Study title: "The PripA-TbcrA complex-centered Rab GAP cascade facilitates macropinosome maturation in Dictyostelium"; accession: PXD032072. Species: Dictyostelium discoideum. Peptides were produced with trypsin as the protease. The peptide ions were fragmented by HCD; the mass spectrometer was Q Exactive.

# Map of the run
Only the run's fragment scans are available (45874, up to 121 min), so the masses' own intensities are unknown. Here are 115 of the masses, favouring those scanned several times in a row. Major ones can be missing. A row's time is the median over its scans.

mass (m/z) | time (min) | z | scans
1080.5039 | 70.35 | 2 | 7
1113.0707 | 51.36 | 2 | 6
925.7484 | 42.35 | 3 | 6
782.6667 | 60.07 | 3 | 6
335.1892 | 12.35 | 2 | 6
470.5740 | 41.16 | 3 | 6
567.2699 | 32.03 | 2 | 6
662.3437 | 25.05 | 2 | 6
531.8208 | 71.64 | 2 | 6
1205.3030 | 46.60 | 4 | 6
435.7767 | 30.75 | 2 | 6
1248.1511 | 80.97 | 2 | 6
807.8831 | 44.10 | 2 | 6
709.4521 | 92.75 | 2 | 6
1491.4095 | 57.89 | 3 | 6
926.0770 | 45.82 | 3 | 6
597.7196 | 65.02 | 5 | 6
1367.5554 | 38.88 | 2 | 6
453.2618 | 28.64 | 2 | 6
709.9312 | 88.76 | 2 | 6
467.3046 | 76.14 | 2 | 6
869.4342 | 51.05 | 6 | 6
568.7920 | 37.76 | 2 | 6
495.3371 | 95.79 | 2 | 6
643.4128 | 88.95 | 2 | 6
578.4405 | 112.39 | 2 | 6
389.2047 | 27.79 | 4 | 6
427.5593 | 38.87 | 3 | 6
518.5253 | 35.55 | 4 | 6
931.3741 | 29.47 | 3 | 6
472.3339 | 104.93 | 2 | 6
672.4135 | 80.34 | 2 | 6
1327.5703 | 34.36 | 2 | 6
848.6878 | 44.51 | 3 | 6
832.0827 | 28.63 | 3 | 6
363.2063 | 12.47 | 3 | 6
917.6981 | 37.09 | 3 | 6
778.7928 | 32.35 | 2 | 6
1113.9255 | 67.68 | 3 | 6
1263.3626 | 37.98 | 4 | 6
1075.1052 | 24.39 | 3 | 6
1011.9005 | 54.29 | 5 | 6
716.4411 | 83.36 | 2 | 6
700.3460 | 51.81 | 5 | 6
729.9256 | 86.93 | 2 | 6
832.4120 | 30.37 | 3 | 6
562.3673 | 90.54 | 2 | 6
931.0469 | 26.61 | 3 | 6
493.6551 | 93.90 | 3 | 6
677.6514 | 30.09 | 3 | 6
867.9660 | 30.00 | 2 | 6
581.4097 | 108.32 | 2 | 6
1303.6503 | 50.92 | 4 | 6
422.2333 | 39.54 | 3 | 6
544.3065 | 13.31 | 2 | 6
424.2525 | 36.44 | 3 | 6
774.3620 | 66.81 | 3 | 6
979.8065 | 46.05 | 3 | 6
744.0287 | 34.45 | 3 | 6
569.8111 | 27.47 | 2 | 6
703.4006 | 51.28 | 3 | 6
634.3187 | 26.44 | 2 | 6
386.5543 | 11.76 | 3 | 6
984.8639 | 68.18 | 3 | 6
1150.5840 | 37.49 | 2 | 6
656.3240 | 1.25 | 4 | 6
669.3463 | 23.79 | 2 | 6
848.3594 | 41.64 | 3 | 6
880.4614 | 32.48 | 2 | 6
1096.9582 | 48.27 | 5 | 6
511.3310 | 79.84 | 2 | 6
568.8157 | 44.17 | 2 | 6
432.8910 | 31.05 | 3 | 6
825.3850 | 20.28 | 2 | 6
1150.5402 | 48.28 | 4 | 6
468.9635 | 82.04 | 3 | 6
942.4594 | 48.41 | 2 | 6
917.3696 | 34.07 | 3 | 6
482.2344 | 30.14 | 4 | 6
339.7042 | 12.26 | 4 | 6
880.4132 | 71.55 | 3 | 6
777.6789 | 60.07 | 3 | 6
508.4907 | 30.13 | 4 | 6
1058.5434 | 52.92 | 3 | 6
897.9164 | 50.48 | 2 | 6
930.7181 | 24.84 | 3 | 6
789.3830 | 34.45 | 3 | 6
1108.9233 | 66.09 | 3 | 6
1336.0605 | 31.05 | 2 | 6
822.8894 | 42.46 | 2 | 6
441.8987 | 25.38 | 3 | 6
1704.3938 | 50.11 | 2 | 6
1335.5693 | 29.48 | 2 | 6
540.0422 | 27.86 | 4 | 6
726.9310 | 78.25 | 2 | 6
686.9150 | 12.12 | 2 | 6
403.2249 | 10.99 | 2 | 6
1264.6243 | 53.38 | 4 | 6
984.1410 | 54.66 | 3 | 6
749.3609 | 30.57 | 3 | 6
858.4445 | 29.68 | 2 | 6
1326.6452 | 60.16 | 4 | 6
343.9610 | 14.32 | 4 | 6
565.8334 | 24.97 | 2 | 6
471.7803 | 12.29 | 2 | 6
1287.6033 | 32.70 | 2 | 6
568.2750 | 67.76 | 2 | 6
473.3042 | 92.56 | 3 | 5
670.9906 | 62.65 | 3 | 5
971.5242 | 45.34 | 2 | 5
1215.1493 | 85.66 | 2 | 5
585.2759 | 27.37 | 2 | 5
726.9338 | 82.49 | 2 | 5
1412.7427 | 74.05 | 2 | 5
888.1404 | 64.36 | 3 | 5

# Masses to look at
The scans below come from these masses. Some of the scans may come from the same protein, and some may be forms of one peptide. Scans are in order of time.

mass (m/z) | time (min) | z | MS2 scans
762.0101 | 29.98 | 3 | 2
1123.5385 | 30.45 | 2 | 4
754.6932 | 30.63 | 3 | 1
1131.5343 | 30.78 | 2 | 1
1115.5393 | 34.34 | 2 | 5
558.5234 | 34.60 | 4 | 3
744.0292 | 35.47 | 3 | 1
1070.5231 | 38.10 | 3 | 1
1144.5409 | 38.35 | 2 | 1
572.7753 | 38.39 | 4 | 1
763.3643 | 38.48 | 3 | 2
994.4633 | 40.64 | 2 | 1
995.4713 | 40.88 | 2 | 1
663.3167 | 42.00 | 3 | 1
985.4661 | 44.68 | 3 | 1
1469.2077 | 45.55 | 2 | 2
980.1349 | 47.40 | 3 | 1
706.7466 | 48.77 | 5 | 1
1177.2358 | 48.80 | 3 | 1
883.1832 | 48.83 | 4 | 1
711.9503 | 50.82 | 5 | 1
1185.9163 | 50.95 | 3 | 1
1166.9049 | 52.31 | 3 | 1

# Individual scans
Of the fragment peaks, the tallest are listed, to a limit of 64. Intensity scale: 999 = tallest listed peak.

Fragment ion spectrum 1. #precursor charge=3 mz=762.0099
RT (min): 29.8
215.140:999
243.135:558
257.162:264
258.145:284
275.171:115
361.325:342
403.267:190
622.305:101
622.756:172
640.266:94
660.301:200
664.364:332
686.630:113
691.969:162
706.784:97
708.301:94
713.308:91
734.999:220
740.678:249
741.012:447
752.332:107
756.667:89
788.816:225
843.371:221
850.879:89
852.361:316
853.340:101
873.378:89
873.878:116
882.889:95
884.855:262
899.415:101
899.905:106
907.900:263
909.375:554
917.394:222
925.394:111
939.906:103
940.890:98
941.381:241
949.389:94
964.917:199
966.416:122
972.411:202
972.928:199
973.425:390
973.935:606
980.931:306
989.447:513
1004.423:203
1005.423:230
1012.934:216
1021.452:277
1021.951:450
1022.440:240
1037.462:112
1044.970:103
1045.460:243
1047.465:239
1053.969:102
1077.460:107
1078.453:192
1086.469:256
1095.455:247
Peak labels: 275.171 y2 | 403.267 y3 | 882.889 y14^2 | 939.906 y15^2 | 243.135 b2 | 1021.452 b8 | 941.381 b15^2 | 1005.423 b16^2 | 257.162 y2-18 | 258.145 y2-17 | 873.878 y14-18^2 | 1012.934 y16-17^2 | 1077.460 y17-17^2 | 1004.423 b8-17 | 215.140 a2 | 740.678 prec-64^3 | 741.012 prec-64^3 M+1
Top hit: LEYNYNSHNVYIM(+15.99)ADKQK plus a calcium ion in place of two protons (+37.947 Da), site not determined, probability 35% or something unlisted, probability 65%
Protein: Green fluorescent protein (GFP, P42212, Aequorea victoria), if the peptide is right

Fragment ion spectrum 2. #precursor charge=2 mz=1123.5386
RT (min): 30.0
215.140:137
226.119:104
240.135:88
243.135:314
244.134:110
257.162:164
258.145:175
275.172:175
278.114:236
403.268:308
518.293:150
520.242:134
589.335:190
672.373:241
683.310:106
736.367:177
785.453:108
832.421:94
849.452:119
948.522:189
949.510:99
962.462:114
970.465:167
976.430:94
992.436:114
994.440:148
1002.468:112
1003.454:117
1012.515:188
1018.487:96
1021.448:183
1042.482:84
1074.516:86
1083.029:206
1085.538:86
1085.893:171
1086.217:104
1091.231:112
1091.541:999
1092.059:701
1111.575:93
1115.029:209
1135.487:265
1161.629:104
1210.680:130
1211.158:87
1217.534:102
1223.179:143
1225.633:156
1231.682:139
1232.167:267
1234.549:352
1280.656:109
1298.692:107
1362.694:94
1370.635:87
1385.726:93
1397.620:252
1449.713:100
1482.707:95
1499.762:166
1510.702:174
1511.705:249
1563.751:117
Peak labels: 275.172 y2 | 403.268 y3 | 518.293 y4 | 589.335 y5 | 736.367 y6 | 849.452 y7 | 1012.515 y8 | 1111.575 y9 | 1225.633 y10 | 1362.694 y11 | 1449.713 y12 | 1563.751 y13 | 1002.468 y16^2 | 243.135 b2 | 520.242 b4 | 683.310 b5 | 1021.448 b8 | 1135.487 b9 | 1234.549 b10 | 1397.620 b11 | 1510.702 b12 | 257.162 y2-18 | 258.145 y2-17 | 672.373 y6-64 | 785.453 y7-64 | 832.421 y7-17 | 948.522 y8-64 | 1161.629 y10-64 | 1298.692 y11-64 | 1385.726 y12-64 | 1499.762 y13-64 | 970.465 y16-64^2 | 1217.534 b10-17 | 215.140 a2 | 1482.707 a12 | 1091.541 prec-64^2 | 1115.029 prec-17^2 | 278.114 int(YN) | 1511.705 b12 M+1
Top hit: LEYNYNSHNVYIM(+15.99)ADKQK, probability 99%
Protein: Green fluorescent protein (GFP, P42212, Aequorea victoria)

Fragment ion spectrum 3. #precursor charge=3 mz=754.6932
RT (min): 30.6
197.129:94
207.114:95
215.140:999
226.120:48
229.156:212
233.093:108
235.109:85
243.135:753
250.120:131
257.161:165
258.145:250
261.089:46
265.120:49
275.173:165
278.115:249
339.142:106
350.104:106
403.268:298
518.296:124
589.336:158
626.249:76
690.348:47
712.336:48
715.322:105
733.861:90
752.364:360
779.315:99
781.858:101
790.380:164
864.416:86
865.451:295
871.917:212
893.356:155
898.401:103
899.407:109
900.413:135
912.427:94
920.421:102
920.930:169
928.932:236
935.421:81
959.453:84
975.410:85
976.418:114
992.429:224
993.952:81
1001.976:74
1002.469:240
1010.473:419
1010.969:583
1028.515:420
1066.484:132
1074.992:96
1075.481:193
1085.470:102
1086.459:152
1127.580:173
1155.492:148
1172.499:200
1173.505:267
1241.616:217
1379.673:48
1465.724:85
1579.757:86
Relative to scan 2, the neutral mass is about 16.00 Da heavier. Shared peaks include that scan's b2, y2, y3, y4 and y5. Shifted by that mass: scan 2's y6 to 752.364, y7 to 865.451, y8 to 1028.515, y9 to 1127.580, y10 to 1241.616.
Peak labels: 275.173 y2 | 403.268 y3 | 518.296 y4 | 589.336 y5 | 752.364 y6 | 865.451 y7 | 1028.515 y8 | 1127.580 y9 | 1241.616 y10 | 1465.724 y12 | 1579.757 y13 | 790.380 y13^2 | 871.917 y14^2 | 928.932 y15^2 | 1010.473 y16^2 | 1074.992 y17^2 | 243.135 b2 | 257.161 y2-18 | 258.145 y2-17 | 920.421 y15-17^2 | 1066.484 y17-17^2 | 215.140 a2 | 250.120 int(YN-28) | 278.115 int(YN) | 339.142 int(NSH) | 350.104 int(M(+31.99)AD) | 920.930 y15-17^2 M+1 | 1010.969 y16^2 M+1
Top hit: LEYNYNSHNVYIM(+31.99)ADKQK, probability 90%
Protein: Green fluorescent protein (GFP, P42212, Aequorea victoria)

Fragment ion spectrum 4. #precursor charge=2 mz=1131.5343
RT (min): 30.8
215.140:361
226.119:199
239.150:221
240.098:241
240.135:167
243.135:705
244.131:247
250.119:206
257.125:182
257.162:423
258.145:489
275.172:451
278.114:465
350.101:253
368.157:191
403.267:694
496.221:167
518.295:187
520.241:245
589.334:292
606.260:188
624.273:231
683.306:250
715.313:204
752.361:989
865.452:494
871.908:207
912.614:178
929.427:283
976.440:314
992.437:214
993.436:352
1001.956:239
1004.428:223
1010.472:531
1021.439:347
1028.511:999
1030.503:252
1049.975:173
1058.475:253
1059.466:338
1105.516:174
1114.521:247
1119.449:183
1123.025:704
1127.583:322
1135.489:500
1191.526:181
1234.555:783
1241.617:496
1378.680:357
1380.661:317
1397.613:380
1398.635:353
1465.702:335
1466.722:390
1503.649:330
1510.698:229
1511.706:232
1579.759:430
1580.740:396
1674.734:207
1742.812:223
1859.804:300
The same neutral mass as scan 3, at another charge and at about the same time. Shared peaks include scan 3's y7, y8, y9, y10, y12, y13, y14^2 and y16^2.
Peak labels: 275.172 y2 | 403.267 y3 | 518.295 y4 | 589.334 y5 | 752.361 y6 | 865.452 y7 | 1028.511 y8 | 1127.583 y9 | 1241.617 y10 | 1378.680 y11 | 1465.702 y12 | 1579.759 y13 | 1742.812 y14 | 871.908 y14^2 | 1010.472 y16^2 | 243.135 b2 | 520.241 b4 | 683.306 b5 | 1021.439 b8 | 1135.489 b9 | 1234.555 b10 | 1397.613 b11 | 1510.698 b12 | 1859.804 b15 | 1058.475 b17^2 | 257.162 y2-18 | 258.145 y2-17 | 1001.956 y16-17^2 | 1004.428 b8-17 | 1049.975 b17-17^2 | 215.140 a2 | 1123.025 prec-17^2 | 244.131 int(DK) | 250.119 int(YN-28) | 278.114 int(YN) | 350.101 int(M(+31.99)AD) | 1511.706 b12 M+1
Top hit: LEYNYNSHNVYIM(+31.99)ADKQK, probability 90%
Protein: Green fluorescent protein (GFP, P42212, Aequorea victoria)

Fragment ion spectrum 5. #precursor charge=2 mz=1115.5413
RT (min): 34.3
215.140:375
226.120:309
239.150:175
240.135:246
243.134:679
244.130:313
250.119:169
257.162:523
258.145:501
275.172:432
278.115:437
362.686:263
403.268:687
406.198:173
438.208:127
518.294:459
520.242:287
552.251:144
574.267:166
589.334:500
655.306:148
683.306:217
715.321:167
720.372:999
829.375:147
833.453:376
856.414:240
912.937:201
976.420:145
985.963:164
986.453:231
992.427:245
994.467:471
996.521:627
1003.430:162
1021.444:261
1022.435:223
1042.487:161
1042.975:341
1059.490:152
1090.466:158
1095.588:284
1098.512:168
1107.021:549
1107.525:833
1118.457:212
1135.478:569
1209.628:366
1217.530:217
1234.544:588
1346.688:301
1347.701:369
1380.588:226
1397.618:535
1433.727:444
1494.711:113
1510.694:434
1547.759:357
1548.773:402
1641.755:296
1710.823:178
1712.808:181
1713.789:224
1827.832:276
Against scan 2, the neutral mass is about 15.99 Da lighter. Shared peaks include scan 2's b9, b10, b11, b12, y2, y3, y4 and y5. Shifted by that mass: that scan's y6 to 720.372, y7 to 833.453, y8 to 996.521, y9 to 1095.588, y10 to 1209.628.
Peak labels: 275.172 y2 | 403.268 y3 | 518.294 y4 | 589.334 y5 | 720.372 y6 | 833.453 y7 | 996.521 y8 | 1095.588 y9 | 1209.628 y10 | 1346.688 y11 | 1433.727 y12 | 1547.759 y13 | 1710.823 y14 | 912.937 y15^2 | 994.467 y16^2 | 243.134 b2 | 406.198 b3 | 520.242 b4 | 683.306 b5 | 1021.444 b8 | 1135.478 b9 | 1234.544 b10 | 1397.618 b11 | 1510.694 b12 | 1641.755 b13 | 1712.808 b14 | 1827.832 b15 | 1042.487 b17^2 | 257.162 y2-18 | 258.145 y2-17 | 985.963 y16-17^2 | 1003.430 b8-18 | 1118.457 b9-17 | 1217.530 b10-17 | 1380.588 b11-17 | 215.140 a2 | 655.306 a5 | 1107.021 prec-17^2 | 244.130 int(DK) | 250.119 int(YN-28) | 278.115 int(YN) | 438.208 int(SHNV) | 1107.525 prec-17^2 M+1 | 1347.701 y11 M+1 | 1548.773 y13 M+1
Top hit: LEYNYNSHNVYIMADKQK, probability 99%
Protein: Green fluorescent protein (GFP, P42212, Aequorea victoria)

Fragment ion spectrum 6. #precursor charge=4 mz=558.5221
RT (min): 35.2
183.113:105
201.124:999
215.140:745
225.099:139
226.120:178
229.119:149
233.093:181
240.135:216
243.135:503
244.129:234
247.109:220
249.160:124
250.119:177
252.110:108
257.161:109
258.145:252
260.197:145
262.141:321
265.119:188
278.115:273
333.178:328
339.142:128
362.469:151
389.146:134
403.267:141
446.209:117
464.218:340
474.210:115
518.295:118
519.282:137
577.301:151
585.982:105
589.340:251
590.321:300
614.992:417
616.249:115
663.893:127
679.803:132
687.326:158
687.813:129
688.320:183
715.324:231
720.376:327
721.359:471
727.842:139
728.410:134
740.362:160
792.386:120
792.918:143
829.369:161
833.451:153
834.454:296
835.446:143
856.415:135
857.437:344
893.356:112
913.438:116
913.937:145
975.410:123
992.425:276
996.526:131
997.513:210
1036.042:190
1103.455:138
Peak labels: 403.267 y3 | 518.295 y4 | 589.340 y5 | 720.376 y6 | 833.451 y7 | 996.526 y8 | 856.415 y14^2 | 913.438 y15^2 | 243.135 b2 | 257.161 y2-18 | 258.145 y2-17 | 215.140 a2 | 339.142 int(SHN) | 446.209 int(MADK) | 913.937 y15^2 M+1
Top hit: LEYNYN(+0.98)SHNVYIMADKQK, probability 45% or LEYNYNSHN(+0.98)VYIMADKQK, probability 35% or LEYN(+0.98)YNSHNVYIMADKQK, probability 10%
Localization is not certain.
Protein: Green fluorescent protein (GFP, P42212, Aequorea victoria)

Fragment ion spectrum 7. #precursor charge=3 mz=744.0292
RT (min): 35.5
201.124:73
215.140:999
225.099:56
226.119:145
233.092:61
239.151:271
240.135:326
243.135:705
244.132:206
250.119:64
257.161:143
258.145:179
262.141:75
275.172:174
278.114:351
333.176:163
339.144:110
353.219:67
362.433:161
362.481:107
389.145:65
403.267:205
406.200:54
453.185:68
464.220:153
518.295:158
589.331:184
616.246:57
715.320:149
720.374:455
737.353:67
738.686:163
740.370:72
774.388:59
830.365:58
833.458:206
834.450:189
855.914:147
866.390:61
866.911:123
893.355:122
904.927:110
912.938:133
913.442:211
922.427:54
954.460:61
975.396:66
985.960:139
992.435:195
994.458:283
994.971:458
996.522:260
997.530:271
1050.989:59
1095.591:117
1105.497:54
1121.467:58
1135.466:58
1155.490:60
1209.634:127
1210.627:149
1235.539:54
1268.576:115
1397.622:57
Same neutral mass as scan 5, in a different charge state. Recurring here: that scan's y4, y5, y6, y7, y8, y9, y10 and y15^2.
Peak labels: 275.172 y2 | 403.267 y3 | 518.295 y4 | 589.331 y5 | 720.374 y6 | 833.458 y7 | 996.522 y8 | 1095.591 y9 | 1209.634 y10 | 774.388 y13^2 | 855.914 y14^2 | 912.938 y15^2 | 243.135 b2 | 406.200 b3 | 1397.622 b11 | 257.161 y2-18 | 258.145 y2-17 | 985.960 y16-17^2 | 215.140 a2 | 225.099 int(SH) | 244.132 int(DK) | 250.119 int(YN-28) | 278.114 int(YN) | 339.144 int(NSH) | 453.185 int(NSHN) | 913.442 y15^2 M+1 | 997.530 y8 M+1 | 1210.627 y10 M+1
Top hit: LEYNYNSHNVYIMADKQK, probability 99%
Protein: Green fluorescent protein (GFP, P42212, Aequorea victoria)

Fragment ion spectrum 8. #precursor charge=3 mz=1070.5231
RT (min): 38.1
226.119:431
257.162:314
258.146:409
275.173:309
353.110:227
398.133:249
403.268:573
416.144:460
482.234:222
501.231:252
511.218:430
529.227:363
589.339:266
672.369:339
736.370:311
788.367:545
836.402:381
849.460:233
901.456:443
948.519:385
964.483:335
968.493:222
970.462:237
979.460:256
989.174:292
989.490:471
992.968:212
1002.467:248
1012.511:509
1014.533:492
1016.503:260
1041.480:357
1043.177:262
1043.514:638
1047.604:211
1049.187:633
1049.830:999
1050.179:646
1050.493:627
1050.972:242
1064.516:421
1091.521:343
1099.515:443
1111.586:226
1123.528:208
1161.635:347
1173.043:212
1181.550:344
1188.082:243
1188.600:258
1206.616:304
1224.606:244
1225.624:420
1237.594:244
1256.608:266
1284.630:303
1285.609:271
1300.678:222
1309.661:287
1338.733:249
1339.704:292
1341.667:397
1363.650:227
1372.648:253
Against scan 2, this peptide measures about 963.48 Da heavier. Shared peaks include that scan's y3, y5, y6, y7, y8, y9, y10 and y16^2. Moved by the same mass: scan 2's b2 to 1206.616 (b11 here).
Peak labels: 275.173 y2 | 403.268 y3 | 589.339 y5 | 736.370 y6 | 849.460 y7 | 1012.511 y8 | 1111.586 y9 | 1225.624 y10 | 1002.467 y16^2 | 1123.528 y18^2 | 1284.630 y21^2 | 416.144 b4 | 529.227 b5 | 836.402 b8 | 964.483 b9 | 1206.616 b11 | 992.968 b17^2 | 1099.515 b19^2 | 1237.594 b21^2 | 257.162 y2-18 | 258.146 y2-17 | 672.369 y6-64 | 948.519 y8-64 | 1161.635 y10-64 | 398.133 b4-18 | 511.218 b5-18 | 1188.600 b11-18 | 1041.480 b18-17^2 | 501.231 a5 | 1049.187 prec-64^3 | 1064.516 prec-18^3
Top hit: EDGNILGHKLEYNYNSHNVYIM(+15.99)ADKQK, probability 99%
Protein: Green fluorescent protein (GFP, P42212, Aequorea victoria)

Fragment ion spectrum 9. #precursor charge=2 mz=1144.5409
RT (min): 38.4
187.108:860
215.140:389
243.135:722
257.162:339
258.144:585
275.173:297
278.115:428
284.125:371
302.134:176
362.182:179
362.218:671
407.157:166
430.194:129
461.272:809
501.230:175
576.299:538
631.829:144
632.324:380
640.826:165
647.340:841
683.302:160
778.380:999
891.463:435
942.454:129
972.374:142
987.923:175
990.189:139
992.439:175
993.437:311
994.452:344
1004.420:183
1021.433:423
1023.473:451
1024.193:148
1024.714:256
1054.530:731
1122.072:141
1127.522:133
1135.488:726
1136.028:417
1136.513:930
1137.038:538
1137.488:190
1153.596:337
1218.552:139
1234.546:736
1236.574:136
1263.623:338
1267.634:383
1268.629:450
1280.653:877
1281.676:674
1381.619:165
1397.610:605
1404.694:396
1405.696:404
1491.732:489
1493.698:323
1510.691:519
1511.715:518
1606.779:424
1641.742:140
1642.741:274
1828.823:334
Compared with scan 5, the neutral mass is about 58.00 Da heavier. Recurring here: scan 5's b5, b8, b9, b10, b11, b12, b13 and y2. Moved by the same mass: that scan's y3 to 461.272, y4 to 576.299, y5 to 647.340, y6 to 778.380, y7 to 891.463.
Peak labels: 275.173 y2 | 461.272 y3 | 576.299 y4 | 647.340 y5 | 778.380 y6 | 891.463 y7 | 1054.530 y8 | 1153.596 y9 | 1267.634 y10 | 1404.694 y11 | 1491.732 y12 | 1023.473 y16^2 | 243.135 b2 | 683.302 b5 | 1021.433 b8 | 1135.488 b9 | 1234.546 b10 | 1397.610 b11 | 1510.691 b12 | 1641.742 b13 | 257.162 y2-18 | 258.144 y2-17 | 1004.420 b8-17 | 1493.698 b12-17 | 215.140 a2 | 1136.028 prec-17^2 | 278.115 int(YN) | 302.134 int(DK(+58.01)) | 407.157 int(EYN) | 430.194 int(DK(+58.01)Q) | 501.230 int(ADK(+58.01)Q) | 1268.629 y10 M+1 | 1405.696 y11 M+1 | 1642.741 b13 M+1
Top hit: LEYNYNSHNVYIMADK(+58.01)QK, probability 75% or something unlisted, probability 25%
Protein: Green fluorescent protein (GFP, P42212, Aequorea victoria), if the peptide is right

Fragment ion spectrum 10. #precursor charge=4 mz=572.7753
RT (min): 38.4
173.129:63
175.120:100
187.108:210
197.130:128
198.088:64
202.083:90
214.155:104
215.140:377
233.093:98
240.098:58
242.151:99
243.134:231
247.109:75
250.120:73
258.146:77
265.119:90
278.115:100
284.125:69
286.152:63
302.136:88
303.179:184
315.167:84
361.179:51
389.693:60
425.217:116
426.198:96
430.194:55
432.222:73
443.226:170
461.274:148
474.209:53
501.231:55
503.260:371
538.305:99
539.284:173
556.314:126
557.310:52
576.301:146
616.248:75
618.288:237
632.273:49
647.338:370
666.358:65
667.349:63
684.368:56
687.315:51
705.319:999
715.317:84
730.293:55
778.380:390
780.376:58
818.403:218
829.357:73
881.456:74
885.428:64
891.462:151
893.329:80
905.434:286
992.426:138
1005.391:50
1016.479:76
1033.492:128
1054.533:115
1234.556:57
Peak labels: 461.274 y3 | 576.301 y4 | 647.338 y5 | 778.380 y6 | 389.693 y6^2 | 891.462 y7 | 1054.533 y8 | 243.134 b2 | 1234.556 b10 | 258.146 y2-17 | 315.167 y5-18^2 | 215.140 a2 | 430.194 int(DK(+58.01)Q) | 501.231 int(ADK(+58.01)Q)
Top hit: LEYNYNSHNVYIMADK(+58.01)QK, probability 35% or LEYNYNSHNVYIMADKQK(+58.01), probability 5% or something unlisted, probability 60%
Localization is not certain.
Protein: Green fluorescent protein (GFP, P42212, Aequorea victoria), if the peptide is right

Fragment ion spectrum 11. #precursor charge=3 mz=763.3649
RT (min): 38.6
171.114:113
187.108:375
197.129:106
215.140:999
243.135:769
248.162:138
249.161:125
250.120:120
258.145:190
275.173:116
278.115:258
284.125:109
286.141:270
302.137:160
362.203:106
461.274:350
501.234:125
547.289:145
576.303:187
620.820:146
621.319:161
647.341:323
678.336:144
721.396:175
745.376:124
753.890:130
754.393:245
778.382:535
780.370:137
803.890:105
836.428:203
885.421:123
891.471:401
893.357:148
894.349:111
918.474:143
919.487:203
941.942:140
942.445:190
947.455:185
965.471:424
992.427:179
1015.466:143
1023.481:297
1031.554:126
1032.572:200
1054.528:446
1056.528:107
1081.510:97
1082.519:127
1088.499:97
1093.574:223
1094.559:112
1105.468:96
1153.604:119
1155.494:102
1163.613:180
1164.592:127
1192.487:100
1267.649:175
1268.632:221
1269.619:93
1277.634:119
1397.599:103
Compared with scan 5, the neutral mass is about 58.00 Da heavier. Recurring here: that scan's b2, b11 and y2. Moved by the same mass: that scan's y3 to 461.274, y4 to 576.303, y5 to 647.341, y6 to 778.382, y7 to 891.471.
Peak labels: 275.173 y2 | 461.274 y3 | 576.303 y4 | 647.341 y5 | 778.382 y6 | 891.471 y7 | 1054.528 y8 | 1153.604 y9 | 1267.649 y10 | 941.942 y15^2 | 1023.481 y16^2 | 243.135 b2 | 1397.599 b11 | 258.145 y2-17 | 215.140 a2 | 250.120 int(YN-28) | 278.115 int(YN) | 302.137 int(DK(+58.01)) | 501.234 int(ADK(+58.01)Q) | 942.445 y15^2 M+1
Top hit: LEYNYNSHNVYIMADK(+58.01)QK, probability 75% or something unlisted, probability 25%
Protein: Green fluorescent protein (GFP, P42212, Aequorea victoria), if the peptide is right

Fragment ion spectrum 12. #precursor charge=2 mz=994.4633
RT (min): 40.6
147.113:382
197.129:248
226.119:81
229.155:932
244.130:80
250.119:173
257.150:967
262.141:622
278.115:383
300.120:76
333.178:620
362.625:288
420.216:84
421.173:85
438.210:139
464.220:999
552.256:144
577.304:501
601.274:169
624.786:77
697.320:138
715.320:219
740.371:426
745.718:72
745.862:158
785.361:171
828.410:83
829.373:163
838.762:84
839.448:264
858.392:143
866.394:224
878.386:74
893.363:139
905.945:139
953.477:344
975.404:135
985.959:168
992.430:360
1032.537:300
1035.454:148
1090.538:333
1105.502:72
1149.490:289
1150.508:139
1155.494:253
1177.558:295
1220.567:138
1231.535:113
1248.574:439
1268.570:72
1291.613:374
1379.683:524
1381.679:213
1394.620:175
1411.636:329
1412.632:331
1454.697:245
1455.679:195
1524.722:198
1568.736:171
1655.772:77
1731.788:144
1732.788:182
Peak labels: 147.113 y1 | 262.141 y2 | 333.178 y3 | 464.220 y4 | 577.304 y5 | 740.371 y6 | 839.448 y7 | 953.477 y8 | 1090.538 y9 | 1177.558 y10 | 1291.613 y11 | 1454.697 y12 | 1568.736 y13 | 1731.788 y14 | 866.394 y14^2 | 257.150 b2 | 420.216 b3 | 697.320 b5 | 1035.454 b8 | 1149.490 b9 | 1248.574 b10 | 624.786 b10^2 | 1411.636 b11 | 1524.722 b12 | 1655.772 b13 | 244.130 y2-18 | 1231.535 b10-17 | 1394.620 b11-17 | 229.155 a2 | 1220.567 a10 | 985.959 prec-17^2 | 250.119 int(YN-28) | 278.115 int(YN) | 421.173 int(E(+14.02)YN) | 438.210 int(SHNV) | 1412.632 b11 M+1 | 1732.788 y14 M+1
Top hit: LE(+14.02)YNYNSHNVYIMADK, probability 90%
Protein: Green fluorescent protein (GFP, P42212, Aequorea victoria)

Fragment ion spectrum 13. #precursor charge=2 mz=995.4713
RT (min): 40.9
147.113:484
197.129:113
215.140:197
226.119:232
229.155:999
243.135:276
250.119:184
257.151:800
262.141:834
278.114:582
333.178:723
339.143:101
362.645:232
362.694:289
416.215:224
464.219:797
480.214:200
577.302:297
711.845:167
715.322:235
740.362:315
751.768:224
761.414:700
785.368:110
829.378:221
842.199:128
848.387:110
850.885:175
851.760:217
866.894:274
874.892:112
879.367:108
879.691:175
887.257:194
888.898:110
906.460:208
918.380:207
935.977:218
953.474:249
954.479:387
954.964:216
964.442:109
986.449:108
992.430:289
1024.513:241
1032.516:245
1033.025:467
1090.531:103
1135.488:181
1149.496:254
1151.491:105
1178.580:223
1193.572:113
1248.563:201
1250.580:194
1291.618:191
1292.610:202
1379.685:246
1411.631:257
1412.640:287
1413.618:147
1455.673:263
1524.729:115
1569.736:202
Peak labels: none
Top hit: no reliable match

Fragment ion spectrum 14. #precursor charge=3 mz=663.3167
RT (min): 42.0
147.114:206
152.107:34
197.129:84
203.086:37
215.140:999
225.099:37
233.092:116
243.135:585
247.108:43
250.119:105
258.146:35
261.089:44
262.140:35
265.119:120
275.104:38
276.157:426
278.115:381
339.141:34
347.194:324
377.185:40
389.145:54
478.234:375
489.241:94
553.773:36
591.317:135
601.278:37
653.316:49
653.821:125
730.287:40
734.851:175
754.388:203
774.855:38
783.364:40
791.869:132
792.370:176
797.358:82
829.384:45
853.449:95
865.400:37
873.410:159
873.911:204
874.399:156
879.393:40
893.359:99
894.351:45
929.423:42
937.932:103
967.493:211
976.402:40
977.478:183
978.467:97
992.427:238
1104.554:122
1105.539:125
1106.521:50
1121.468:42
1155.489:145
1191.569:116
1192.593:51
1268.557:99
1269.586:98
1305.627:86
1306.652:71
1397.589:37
Peak labels: none
Top hit: no peptide assigned

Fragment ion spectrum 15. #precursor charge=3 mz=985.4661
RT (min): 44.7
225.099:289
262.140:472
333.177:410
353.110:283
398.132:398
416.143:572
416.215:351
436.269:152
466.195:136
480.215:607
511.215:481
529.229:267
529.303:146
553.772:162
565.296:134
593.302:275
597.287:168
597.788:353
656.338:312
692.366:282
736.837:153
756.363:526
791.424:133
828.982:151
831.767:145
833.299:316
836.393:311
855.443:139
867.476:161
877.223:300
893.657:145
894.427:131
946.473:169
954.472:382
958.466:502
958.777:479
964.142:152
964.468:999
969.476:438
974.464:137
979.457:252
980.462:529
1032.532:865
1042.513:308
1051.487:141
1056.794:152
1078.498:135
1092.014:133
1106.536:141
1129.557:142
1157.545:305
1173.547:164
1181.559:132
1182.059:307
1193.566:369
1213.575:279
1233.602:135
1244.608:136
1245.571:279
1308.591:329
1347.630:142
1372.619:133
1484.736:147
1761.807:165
Against scan 8, this peptide measures about 255.17 Da lighter. The peaks in common include that scan's b4, b5 and b8.
Peak labels: 262.140 y2 | 333.177 y3 | 480.215 y4 | 593.302 y5 | 756.363 y6 | 855.443 y7 | 969.476 y8 | 1106.536 y9 | 553.772 y9^2 | 1193.566 y10 | 597.287 y10^2 | 1308.591 y11 | 1213.575 y20^2 | 416.143 b4 | 529.229 b5 | 836.393 b8 | 1761.807 b15 | 1181.559 b20^2 | 416.215 y4-64 | 529.303 y5-64 | 692.366 y6-64 | 1051.487 y17-17^2 | 398.132 b4-18 | 511.215 b5-18 | 946.473 b9-18 | 979.457 prec-18^3 | 225.099 int(SH) | 436.269 int(LGHK) | 1182.059 b20^2 M+1
Top hit: EDGNILGHKLEYNYN(+0.98)SHNVYIM(+15.99)ADK, probability 95%
Protein: Green fluorescent protein (GFP, P42212, Aequorea victoria)

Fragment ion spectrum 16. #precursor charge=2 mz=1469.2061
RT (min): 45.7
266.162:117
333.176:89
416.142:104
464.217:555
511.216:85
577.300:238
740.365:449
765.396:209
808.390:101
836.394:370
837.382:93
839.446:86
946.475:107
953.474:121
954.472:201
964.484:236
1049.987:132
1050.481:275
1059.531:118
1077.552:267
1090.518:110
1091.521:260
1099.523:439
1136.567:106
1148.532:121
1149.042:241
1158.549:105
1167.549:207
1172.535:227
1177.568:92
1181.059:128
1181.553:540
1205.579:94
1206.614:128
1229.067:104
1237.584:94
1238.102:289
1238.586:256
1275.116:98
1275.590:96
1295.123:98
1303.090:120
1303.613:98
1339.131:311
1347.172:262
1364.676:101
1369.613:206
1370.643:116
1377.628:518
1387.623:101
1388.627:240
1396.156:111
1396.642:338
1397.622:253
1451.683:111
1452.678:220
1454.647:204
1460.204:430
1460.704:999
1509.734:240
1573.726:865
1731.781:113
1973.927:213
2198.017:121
Compared with scan 15, the neutral mass is about 16.98 Da lighter. Recurring here: that scan's b4, b8 and y3.
Peak labels: 333.176 y3 | 464.217 y4 | 577.300 y5 | 740.365 y6 | 839.446 y7 | 953.474 y8 | 1090.518 y9 | 1177.568 y10 | 1454.647 y12 | 1731.781 y14 | 1973.927 y16 | 1148.532 y19^2 | 1347.172 y23^2 | 416.142 b4 | 836.394 b8 | 964.484 b9 | 1077.552 b10 | 1206.614 b11 | 1049.987 b18^2 | 2198.017 b19 | 1099.523 b19^2 | 1181.059 b20^2 | 1237.584 b21^2 | 1303.090 b22^2 | 1396.156 b24^2 | 511.216 b5-18 | 946.475 b9-18 | 1172.535 b20-17^2 | 1229.067 b21-17^2 | 1387.623 b24-17^2 | 808.390 a8 | 1460.204 prec-18^2 | 1460.704 prec-17^2 | 266.162 int(HK) | 1050.481 b18^2 M+1 | 1149.042 y19^2 M+1
Top hit: EDGNILGHKLEYNYNSHNVYIMADK, probability 99%
Protein: Green fluorescent protein (GFP, P42212, Aequorea victoria)

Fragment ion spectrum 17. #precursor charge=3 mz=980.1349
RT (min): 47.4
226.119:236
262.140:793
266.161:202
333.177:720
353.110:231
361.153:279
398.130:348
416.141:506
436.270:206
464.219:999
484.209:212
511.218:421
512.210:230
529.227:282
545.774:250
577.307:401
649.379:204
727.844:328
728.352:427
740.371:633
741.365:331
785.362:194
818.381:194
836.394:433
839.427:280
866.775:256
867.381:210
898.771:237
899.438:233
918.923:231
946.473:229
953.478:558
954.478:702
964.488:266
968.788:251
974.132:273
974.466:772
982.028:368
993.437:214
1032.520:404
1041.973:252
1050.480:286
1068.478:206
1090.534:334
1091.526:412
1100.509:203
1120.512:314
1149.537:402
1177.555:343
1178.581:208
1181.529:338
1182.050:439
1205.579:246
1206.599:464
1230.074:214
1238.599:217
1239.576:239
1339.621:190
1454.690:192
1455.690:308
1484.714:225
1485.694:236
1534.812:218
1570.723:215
Compared with scan 16, the neutral mass is about 0.99 Da heavier. Recurring here: that scan's y3, y4, y5, y6, y7, y8, y9 and y10. Shifted by that mass, divided by the ion's charge: that scan's b18^2 to 1050.480, b20^2 to 1181.529.
Peak labels: 262.140 y2 | 333.177 y3 | 464.219 y4 | 577.307 y5 | 740.371 y6 | 839.427 y7 | 953.478 y8 | 1090.534 y9 | 545.774 y9^2 | 1177.555 y10 | 1454.690 y12 | 727.844 y12^2 | 785.362 y13^2 | 1120.512 y18^2 | 1205.579 y20^2 | 898.771 y23^3 | 416.141 b4 | 529.227 b5 | 836.394 b8 | 964.488 b9 | 1206.599 b11 | 1484.714 b13 | 993.437 b17^2 | 1050.480 b18^2 | 1181.529 b20^2 | 398.130 b4-18 | 511.218 b5-18 | 818.381 b8-18 | 946.473 b9-18 | 1041.973 b18-17^2 | 974.132 prec-18^3 | 974.466 prec-17^3 | 266.161 int(HK) | 436.270 int(LGHK) | 1455.690 y12 M+1
Top hit: EDGNILGHKLEYN(+0.98)YNSHNVYIMADK, probability 98%
Protein: Green fluorescent protein (GFP, P42212, Aequorea victoria)

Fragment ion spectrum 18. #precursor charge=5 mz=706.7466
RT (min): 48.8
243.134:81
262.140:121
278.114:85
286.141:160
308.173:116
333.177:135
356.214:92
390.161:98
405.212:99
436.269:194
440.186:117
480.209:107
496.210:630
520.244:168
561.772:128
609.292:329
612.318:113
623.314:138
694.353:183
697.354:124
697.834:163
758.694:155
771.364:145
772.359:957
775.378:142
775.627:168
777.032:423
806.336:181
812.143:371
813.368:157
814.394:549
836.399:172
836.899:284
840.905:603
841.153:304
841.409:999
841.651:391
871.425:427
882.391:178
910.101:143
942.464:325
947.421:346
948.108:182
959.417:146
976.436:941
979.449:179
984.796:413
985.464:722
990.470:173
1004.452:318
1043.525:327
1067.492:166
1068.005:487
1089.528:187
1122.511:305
Peak labels: 262.140 y2 | 333.177 y3 | 496.210 y4 | 609.292 y5 | 772.359 y6 | 871.425 y7 | 985.464 y8 | 1122.511 y9 | 561.772 y9^2 | 882.391 y14^2 | 1067.492 y17^2 | 814.394 y20^3 | 990.470 y25^3 | 286.141 b3 | 976.436 b9 | 1089.528 b10 | 959.417 b9-17 | 480.209 b9-17^2 | 243.134 int(LE) | 278.114 int(YN) | 308.173 int(LGH) | 405.212 int(FKE) | 436.269 int(LGHK) | 440.186 int(YIM(+31.99)) | 520.244 int(DFKE)
Top hit: GIDFKEDGNILGHKLEYNYNSHNVYIM(+31.99)ADK, probability 40% or something unlisted, probability 60%
Protein: Green fluorescent protein (GFP, P42212, Aequorea victoria), if the peptide is right

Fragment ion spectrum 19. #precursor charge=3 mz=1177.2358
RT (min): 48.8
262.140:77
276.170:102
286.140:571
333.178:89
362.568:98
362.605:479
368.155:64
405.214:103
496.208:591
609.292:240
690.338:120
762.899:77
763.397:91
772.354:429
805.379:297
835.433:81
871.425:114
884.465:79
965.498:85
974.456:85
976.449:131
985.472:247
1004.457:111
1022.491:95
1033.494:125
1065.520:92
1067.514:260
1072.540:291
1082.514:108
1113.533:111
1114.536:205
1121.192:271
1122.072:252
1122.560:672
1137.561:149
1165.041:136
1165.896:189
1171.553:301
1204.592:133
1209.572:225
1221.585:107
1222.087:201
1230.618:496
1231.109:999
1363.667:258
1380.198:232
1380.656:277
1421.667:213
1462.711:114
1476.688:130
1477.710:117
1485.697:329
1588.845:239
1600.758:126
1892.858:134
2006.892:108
Peak labels: 262.140 y2 | 333.178 y3 | 496.208 y4 | 609.292 y5 | 772.354 y6 | 871.425 y7 | 985.472 y8 | 1209.572 y10 | 1067.514 y17^2 | 286.140 b3 | 690.338 b6 | 805.379 b7 | 976.449 b9 | 762.899 b14^2 | 965.498 b17^2 | 1022.491 b18^2 | 1204.592 b21^2 | 1476.688 y25-17^2 | 1171.553 prec-17^3 | 405.214 int(FKE) | 763.397 b14^2 M+1
Top hit: GIDFKEDGNILGHKLEYNYNSHNVYIM(+31.99)ADK, probability 90%
Protein: Green fluorescent protein (GFP, P42212, Aequorea victoria)

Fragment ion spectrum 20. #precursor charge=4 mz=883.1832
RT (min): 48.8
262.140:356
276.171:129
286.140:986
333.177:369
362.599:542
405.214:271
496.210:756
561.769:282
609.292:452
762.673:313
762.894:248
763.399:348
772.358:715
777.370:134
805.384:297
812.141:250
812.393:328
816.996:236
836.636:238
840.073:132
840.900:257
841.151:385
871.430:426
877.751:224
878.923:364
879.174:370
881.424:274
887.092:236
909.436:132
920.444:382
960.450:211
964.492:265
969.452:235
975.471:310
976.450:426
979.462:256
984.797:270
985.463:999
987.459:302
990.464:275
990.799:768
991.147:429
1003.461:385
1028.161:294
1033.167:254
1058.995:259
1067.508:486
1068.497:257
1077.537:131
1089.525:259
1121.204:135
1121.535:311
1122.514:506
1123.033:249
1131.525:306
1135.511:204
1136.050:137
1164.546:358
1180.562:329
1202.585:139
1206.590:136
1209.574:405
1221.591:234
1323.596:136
Same neutral mass as scan 19, in a different charge state and at about the same time. Shared peaks include that scan's y3, y4, y5, y6, y7, y8, y10 and y17^2.
Peak labels: 262.140 y2 | 333.177 y3 | 496.210 y4 | 609.292 y5 | 772.358 y6 | 871.430 y7 | 985.463 y8 | 1122.514 y9 | 561.769 y9^2 | 1209.574 y10 | 1323.596 y11 | 1003.461 y16^2 | 1067.508 y17^2 | 1136.050 y18^2 | 1164.546 y19^2 | 990.464 y25^3 | 1033.167 y26^3 | 286.140 b3 | 805.384 b7 | 976.450 b9 | 1089.525 b10 | 1202.585 b11 | 762.894 b14^2 | 887.092 b23^3 | 1058.995 y17-17^2 | 878.923 prec-17^4 | 276.171 int(FK) | 405.214 int(FKE) | 763.399 b14^2 M+1 | 879.174 prec-17^4 M+1 | 990.799 y25^3 M+1
Top hit: GIDFKEDGNILGHKLEYNYNSHNVYIM(+31.99)ADK, probability 85% or something unlisted, probability 15%
Protein: Green fluorescent protein (GFP, P42212, Aequorea victoria)

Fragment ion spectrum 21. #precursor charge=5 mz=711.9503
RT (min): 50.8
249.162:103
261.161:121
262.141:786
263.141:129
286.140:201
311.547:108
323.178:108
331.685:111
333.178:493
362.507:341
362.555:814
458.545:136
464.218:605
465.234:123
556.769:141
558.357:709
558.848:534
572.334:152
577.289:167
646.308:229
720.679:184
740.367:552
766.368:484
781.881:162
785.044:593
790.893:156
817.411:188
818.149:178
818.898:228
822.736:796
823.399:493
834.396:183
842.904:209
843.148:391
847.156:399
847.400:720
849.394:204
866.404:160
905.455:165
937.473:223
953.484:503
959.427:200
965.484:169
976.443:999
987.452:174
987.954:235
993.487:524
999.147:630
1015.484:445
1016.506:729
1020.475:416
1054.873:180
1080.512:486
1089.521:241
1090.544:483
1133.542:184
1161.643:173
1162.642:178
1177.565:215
Relative to scan 20, the neutral mass is about 26.01 Da heavier. Shared peaks include scan 20's b3, b9, b10, y2 and y3. Shifted by that mass, divided by the ion's charge: that scan's y17^2 to 1080.512, y25^3 to 999.147.
Peak labels: 262.141 y2 | 333.178 y3 | 464.218 y4 | 740.367 y6 | 953.484 y8 | 1090.544 y9 | 1177.565 y10 | 646.308 y11^2 | 866.404 y14^2 | 987.452 y16^2 | 1080.512 y17^2 | 720.679 y17^3 | 766.368 y18^3 | 999.147 y25^3 | 286.140 b3 | 976.443 b9 | 1089.521 b10 | 822.736 b21^3 | 959.427 b9-17 | 263.141 int(VY) | 987.954 y16^2 M+1
Top hit: GIDFKEDGNILGHK(+58.01)LEYNYNSHNVYIMADK, probability 70% or something unlisted, probability 30%
Protein: Green fluorescent protein (GFP, P42212, Aequorea victoria), if the peptide is right

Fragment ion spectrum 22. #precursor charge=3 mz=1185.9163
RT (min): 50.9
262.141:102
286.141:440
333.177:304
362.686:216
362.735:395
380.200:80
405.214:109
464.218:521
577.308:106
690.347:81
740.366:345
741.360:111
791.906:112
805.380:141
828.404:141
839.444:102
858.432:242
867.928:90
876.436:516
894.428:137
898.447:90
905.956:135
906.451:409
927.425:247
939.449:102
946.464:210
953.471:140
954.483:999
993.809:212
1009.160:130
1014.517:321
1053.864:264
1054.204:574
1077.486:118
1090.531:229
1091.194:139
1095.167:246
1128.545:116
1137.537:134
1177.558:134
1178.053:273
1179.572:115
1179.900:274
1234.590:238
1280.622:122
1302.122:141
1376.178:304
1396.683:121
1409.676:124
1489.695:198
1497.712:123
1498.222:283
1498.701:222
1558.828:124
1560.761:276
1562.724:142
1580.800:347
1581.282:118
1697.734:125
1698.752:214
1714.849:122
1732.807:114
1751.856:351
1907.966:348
Against scan 20, this peptide measures about 26.02 Da heavier. The peaks in common include scan 20's b3, b7, y2 and y3.
Peak labels: 262.141 y2 | 333.177 y3 | 464.218 y4 | 577.308 y5 | 740.366 y6 | 839.444 y7 | 953.471 y8 | 1090.531 y9 | 1177.558 y10 | 1376.178 y23^2 | 1498.222 y25^2 | 286.141 b3 | 690.347 b6 | 805.380 b7 | 1396.683 b13 | 791.906 b14^2 | 1302.122 b22^2 | 1489.695 y25-17^2 | 1179.900 prec-18^3 | 405.214 int(FKE)
Top hit: GIDFKEDGNILGHK(+58.01)LEYNYNSHNVYIMADK, probability 70% or something unlisted, probability 30%
Protein: Green fluorescent protein (GFP, P42212, Aequorea victoria), if the peptide is right

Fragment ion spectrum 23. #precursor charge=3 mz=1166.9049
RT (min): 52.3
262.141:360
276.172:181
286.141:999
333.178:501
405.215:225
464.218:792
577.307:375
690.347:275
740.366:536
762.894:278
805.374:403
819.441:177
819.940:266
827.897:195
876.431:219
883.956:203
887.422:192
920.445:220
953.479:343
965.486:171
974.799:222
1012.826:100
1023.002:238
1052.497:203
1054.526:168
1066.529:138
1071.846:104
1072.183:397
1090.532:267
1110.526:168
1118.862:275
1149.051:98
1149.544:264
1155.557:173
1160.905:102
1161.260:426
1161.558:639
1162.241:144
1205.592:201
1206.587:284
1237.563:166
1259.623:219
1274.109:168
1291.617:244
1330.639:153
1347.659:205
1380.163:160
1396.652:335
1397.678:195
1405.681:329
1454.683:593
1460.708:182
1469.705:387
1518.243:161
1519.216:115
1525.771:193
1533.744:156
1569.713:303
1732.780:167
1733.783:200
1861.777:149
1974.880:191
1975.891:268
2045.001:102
Compared with scan 17, the neutral mass is about 560.31 Da heavier. Recurring here: that scan's y3, y4, y5, y6, y8, y9, y12 and y20^2. Moved by the same mass, divided by the ion's charge: that scan's b13 to 2045.001 (b18 here), b18^2 to 1330.639 (b23^2 here).
Peak labels: 262.141 y2 | 333.178 y3 | 464.218 y4 | 577.307 y5 | 740.366 y6 | 953.479 y8 | 1090.532 y9 | 1291.617 y11 | 1454.683 y12 | 1569.713 y13 | 1732.780 y14 | 1861.777 y15 | 1974.880 y16 | 1149.051 y19^2 | 1205.592 y20^2 | 1347.659 y23^2 | 1469.705 y25^2 | 1533.744 y26^2 | 1071.846 y27^3 | 286.141 b3 | 690.347 b6 | 805.374 b7 | 1259.623 b12 | 762.894 b14^2 | 819.441 b15^2 | 883.956 b16^2 | 965.486 b17^2 | 2045.001 b18 | 1023.002 b18^2 | 1161.558 b20^2 | 1330.639 b23^2 | 1380.163 b24^2 | 1518.243 b26^2 | 1396.652 y24-17^2 | 1460.708 y25-18^2 | 1160.905 prec-18^3 | 276.172 int(FK) | 405.215 int(FKE) | 819.940 b15^2 M+1 | 1149.544 y19^2 M+1 | 1733.783 y14 M+1 | 1975.891 y16 M+1
Top hit: GIDFKEDGNILGHKLEYN(+0.98)YNSHNVYIMADK, probability 99%
Protein: Green fluorescent protein (GFP, P42212, Aequorea victoria)

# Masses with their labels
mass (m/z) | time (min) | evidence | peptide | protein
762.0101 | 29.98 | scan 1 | LEYNYNSHNVYIM(+15.99)ADKQK, carrying a calcium ion in place of two protons (+37.947 Da) at an undetermined site (only a guess) | GFP, if the peptide is right
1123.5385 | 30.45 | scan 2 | LEYNYNSHNVYIM(+15.99)ADKQK | GFP
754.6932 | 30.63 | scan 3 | LEYNYNSHNVYIM(+31.99)ADKQK | GFP
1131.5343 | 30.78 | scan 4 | LEYNYNSHNVYIM(+31.99)ADKQK | GFP
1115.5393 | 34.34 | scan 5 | LEYNYNSHNVYIMADKQK | GFP
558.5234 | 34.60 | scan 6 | LEYNYN(+0.98)SHNVYIMADKQK (site uncertain) | GFP
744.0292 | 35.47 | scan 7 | LEYNYNSHNVYIMADKQK | GFP
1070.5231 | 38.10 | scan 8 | EDGNILGHKLEYNYNSHNVYIM(+15.99)ADKQK | GFP
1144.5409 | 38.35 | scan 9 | LEYNYNSHNVYIMADK(+58.01)QK (uncertain) | GFP, if the peptide is right
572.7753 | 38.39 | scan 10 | LEYNYNSHNVYIMADK(+58.01)QK (only a guess) | GFP, if the peptide is right
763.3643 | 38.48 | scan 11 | LEYNYNSHNVYIMADK(+58.01)QK (uncertain) | GFP, if the peptide is right
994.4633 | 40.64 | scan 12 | LE(+14.02)YNYNSHNVYIMADK | GFP
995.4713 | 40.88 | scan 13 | unassigned | -
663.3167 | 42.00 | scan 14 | unassigned | -
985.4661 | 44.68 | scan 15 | EDGNILGHKLEYNYN(+0.98)SHNVYIM(+15.99)ADK | GFP
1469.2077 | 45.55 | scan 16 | EDGNILGHKLEYNYNSHNVYIMADK | GFP
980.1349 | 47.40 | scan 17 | EDGNILGHKLEYN(+0.98)YNSHNVYIMADK | GFP
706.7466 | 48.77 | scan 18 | GIDFKEDGNILGHKLEYNYNSHNVYIM(+31.99)ADK (only a guess) | GFP, if the peptide is right
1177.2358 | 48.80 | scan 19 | GIDFKEDGNILGHKLEYNYNSHNVYIM(+31.99)ADK | GFP
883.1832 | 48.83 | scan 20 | GIDFKEDGNILGHKLEYNYNSHNVYIM(+31.99)ADK | GFP
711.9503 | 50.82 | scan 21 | GIDFKEDGNILGHK(+58.01)LEYNYNSHNVYIMADK (uncertain) | GFP, if the peptide is right
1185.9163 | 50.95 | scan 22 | GIDFKEDGNILGHK(+58.01)LEYNYNSHNVYIMADK (uncertain) | GFP, if the peptide is right
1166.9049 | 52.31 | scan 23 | GIDFKEDGNILGHKLEYN(+0.98)YNSHNVYIMADK | GFP

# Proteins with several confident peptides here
- Scans 2, 3, 4, 5, 6, 7, 8, 12, 15, 16, 17, 19, 20 and 23: 5 peptides of Green fluorescent protein (GFP, P42212, Aequorea victoria). These scans cover residues 127-158 of its 238 residues. Scans 1, 9, 10, 11, 18, 21 and 22 may belong here too.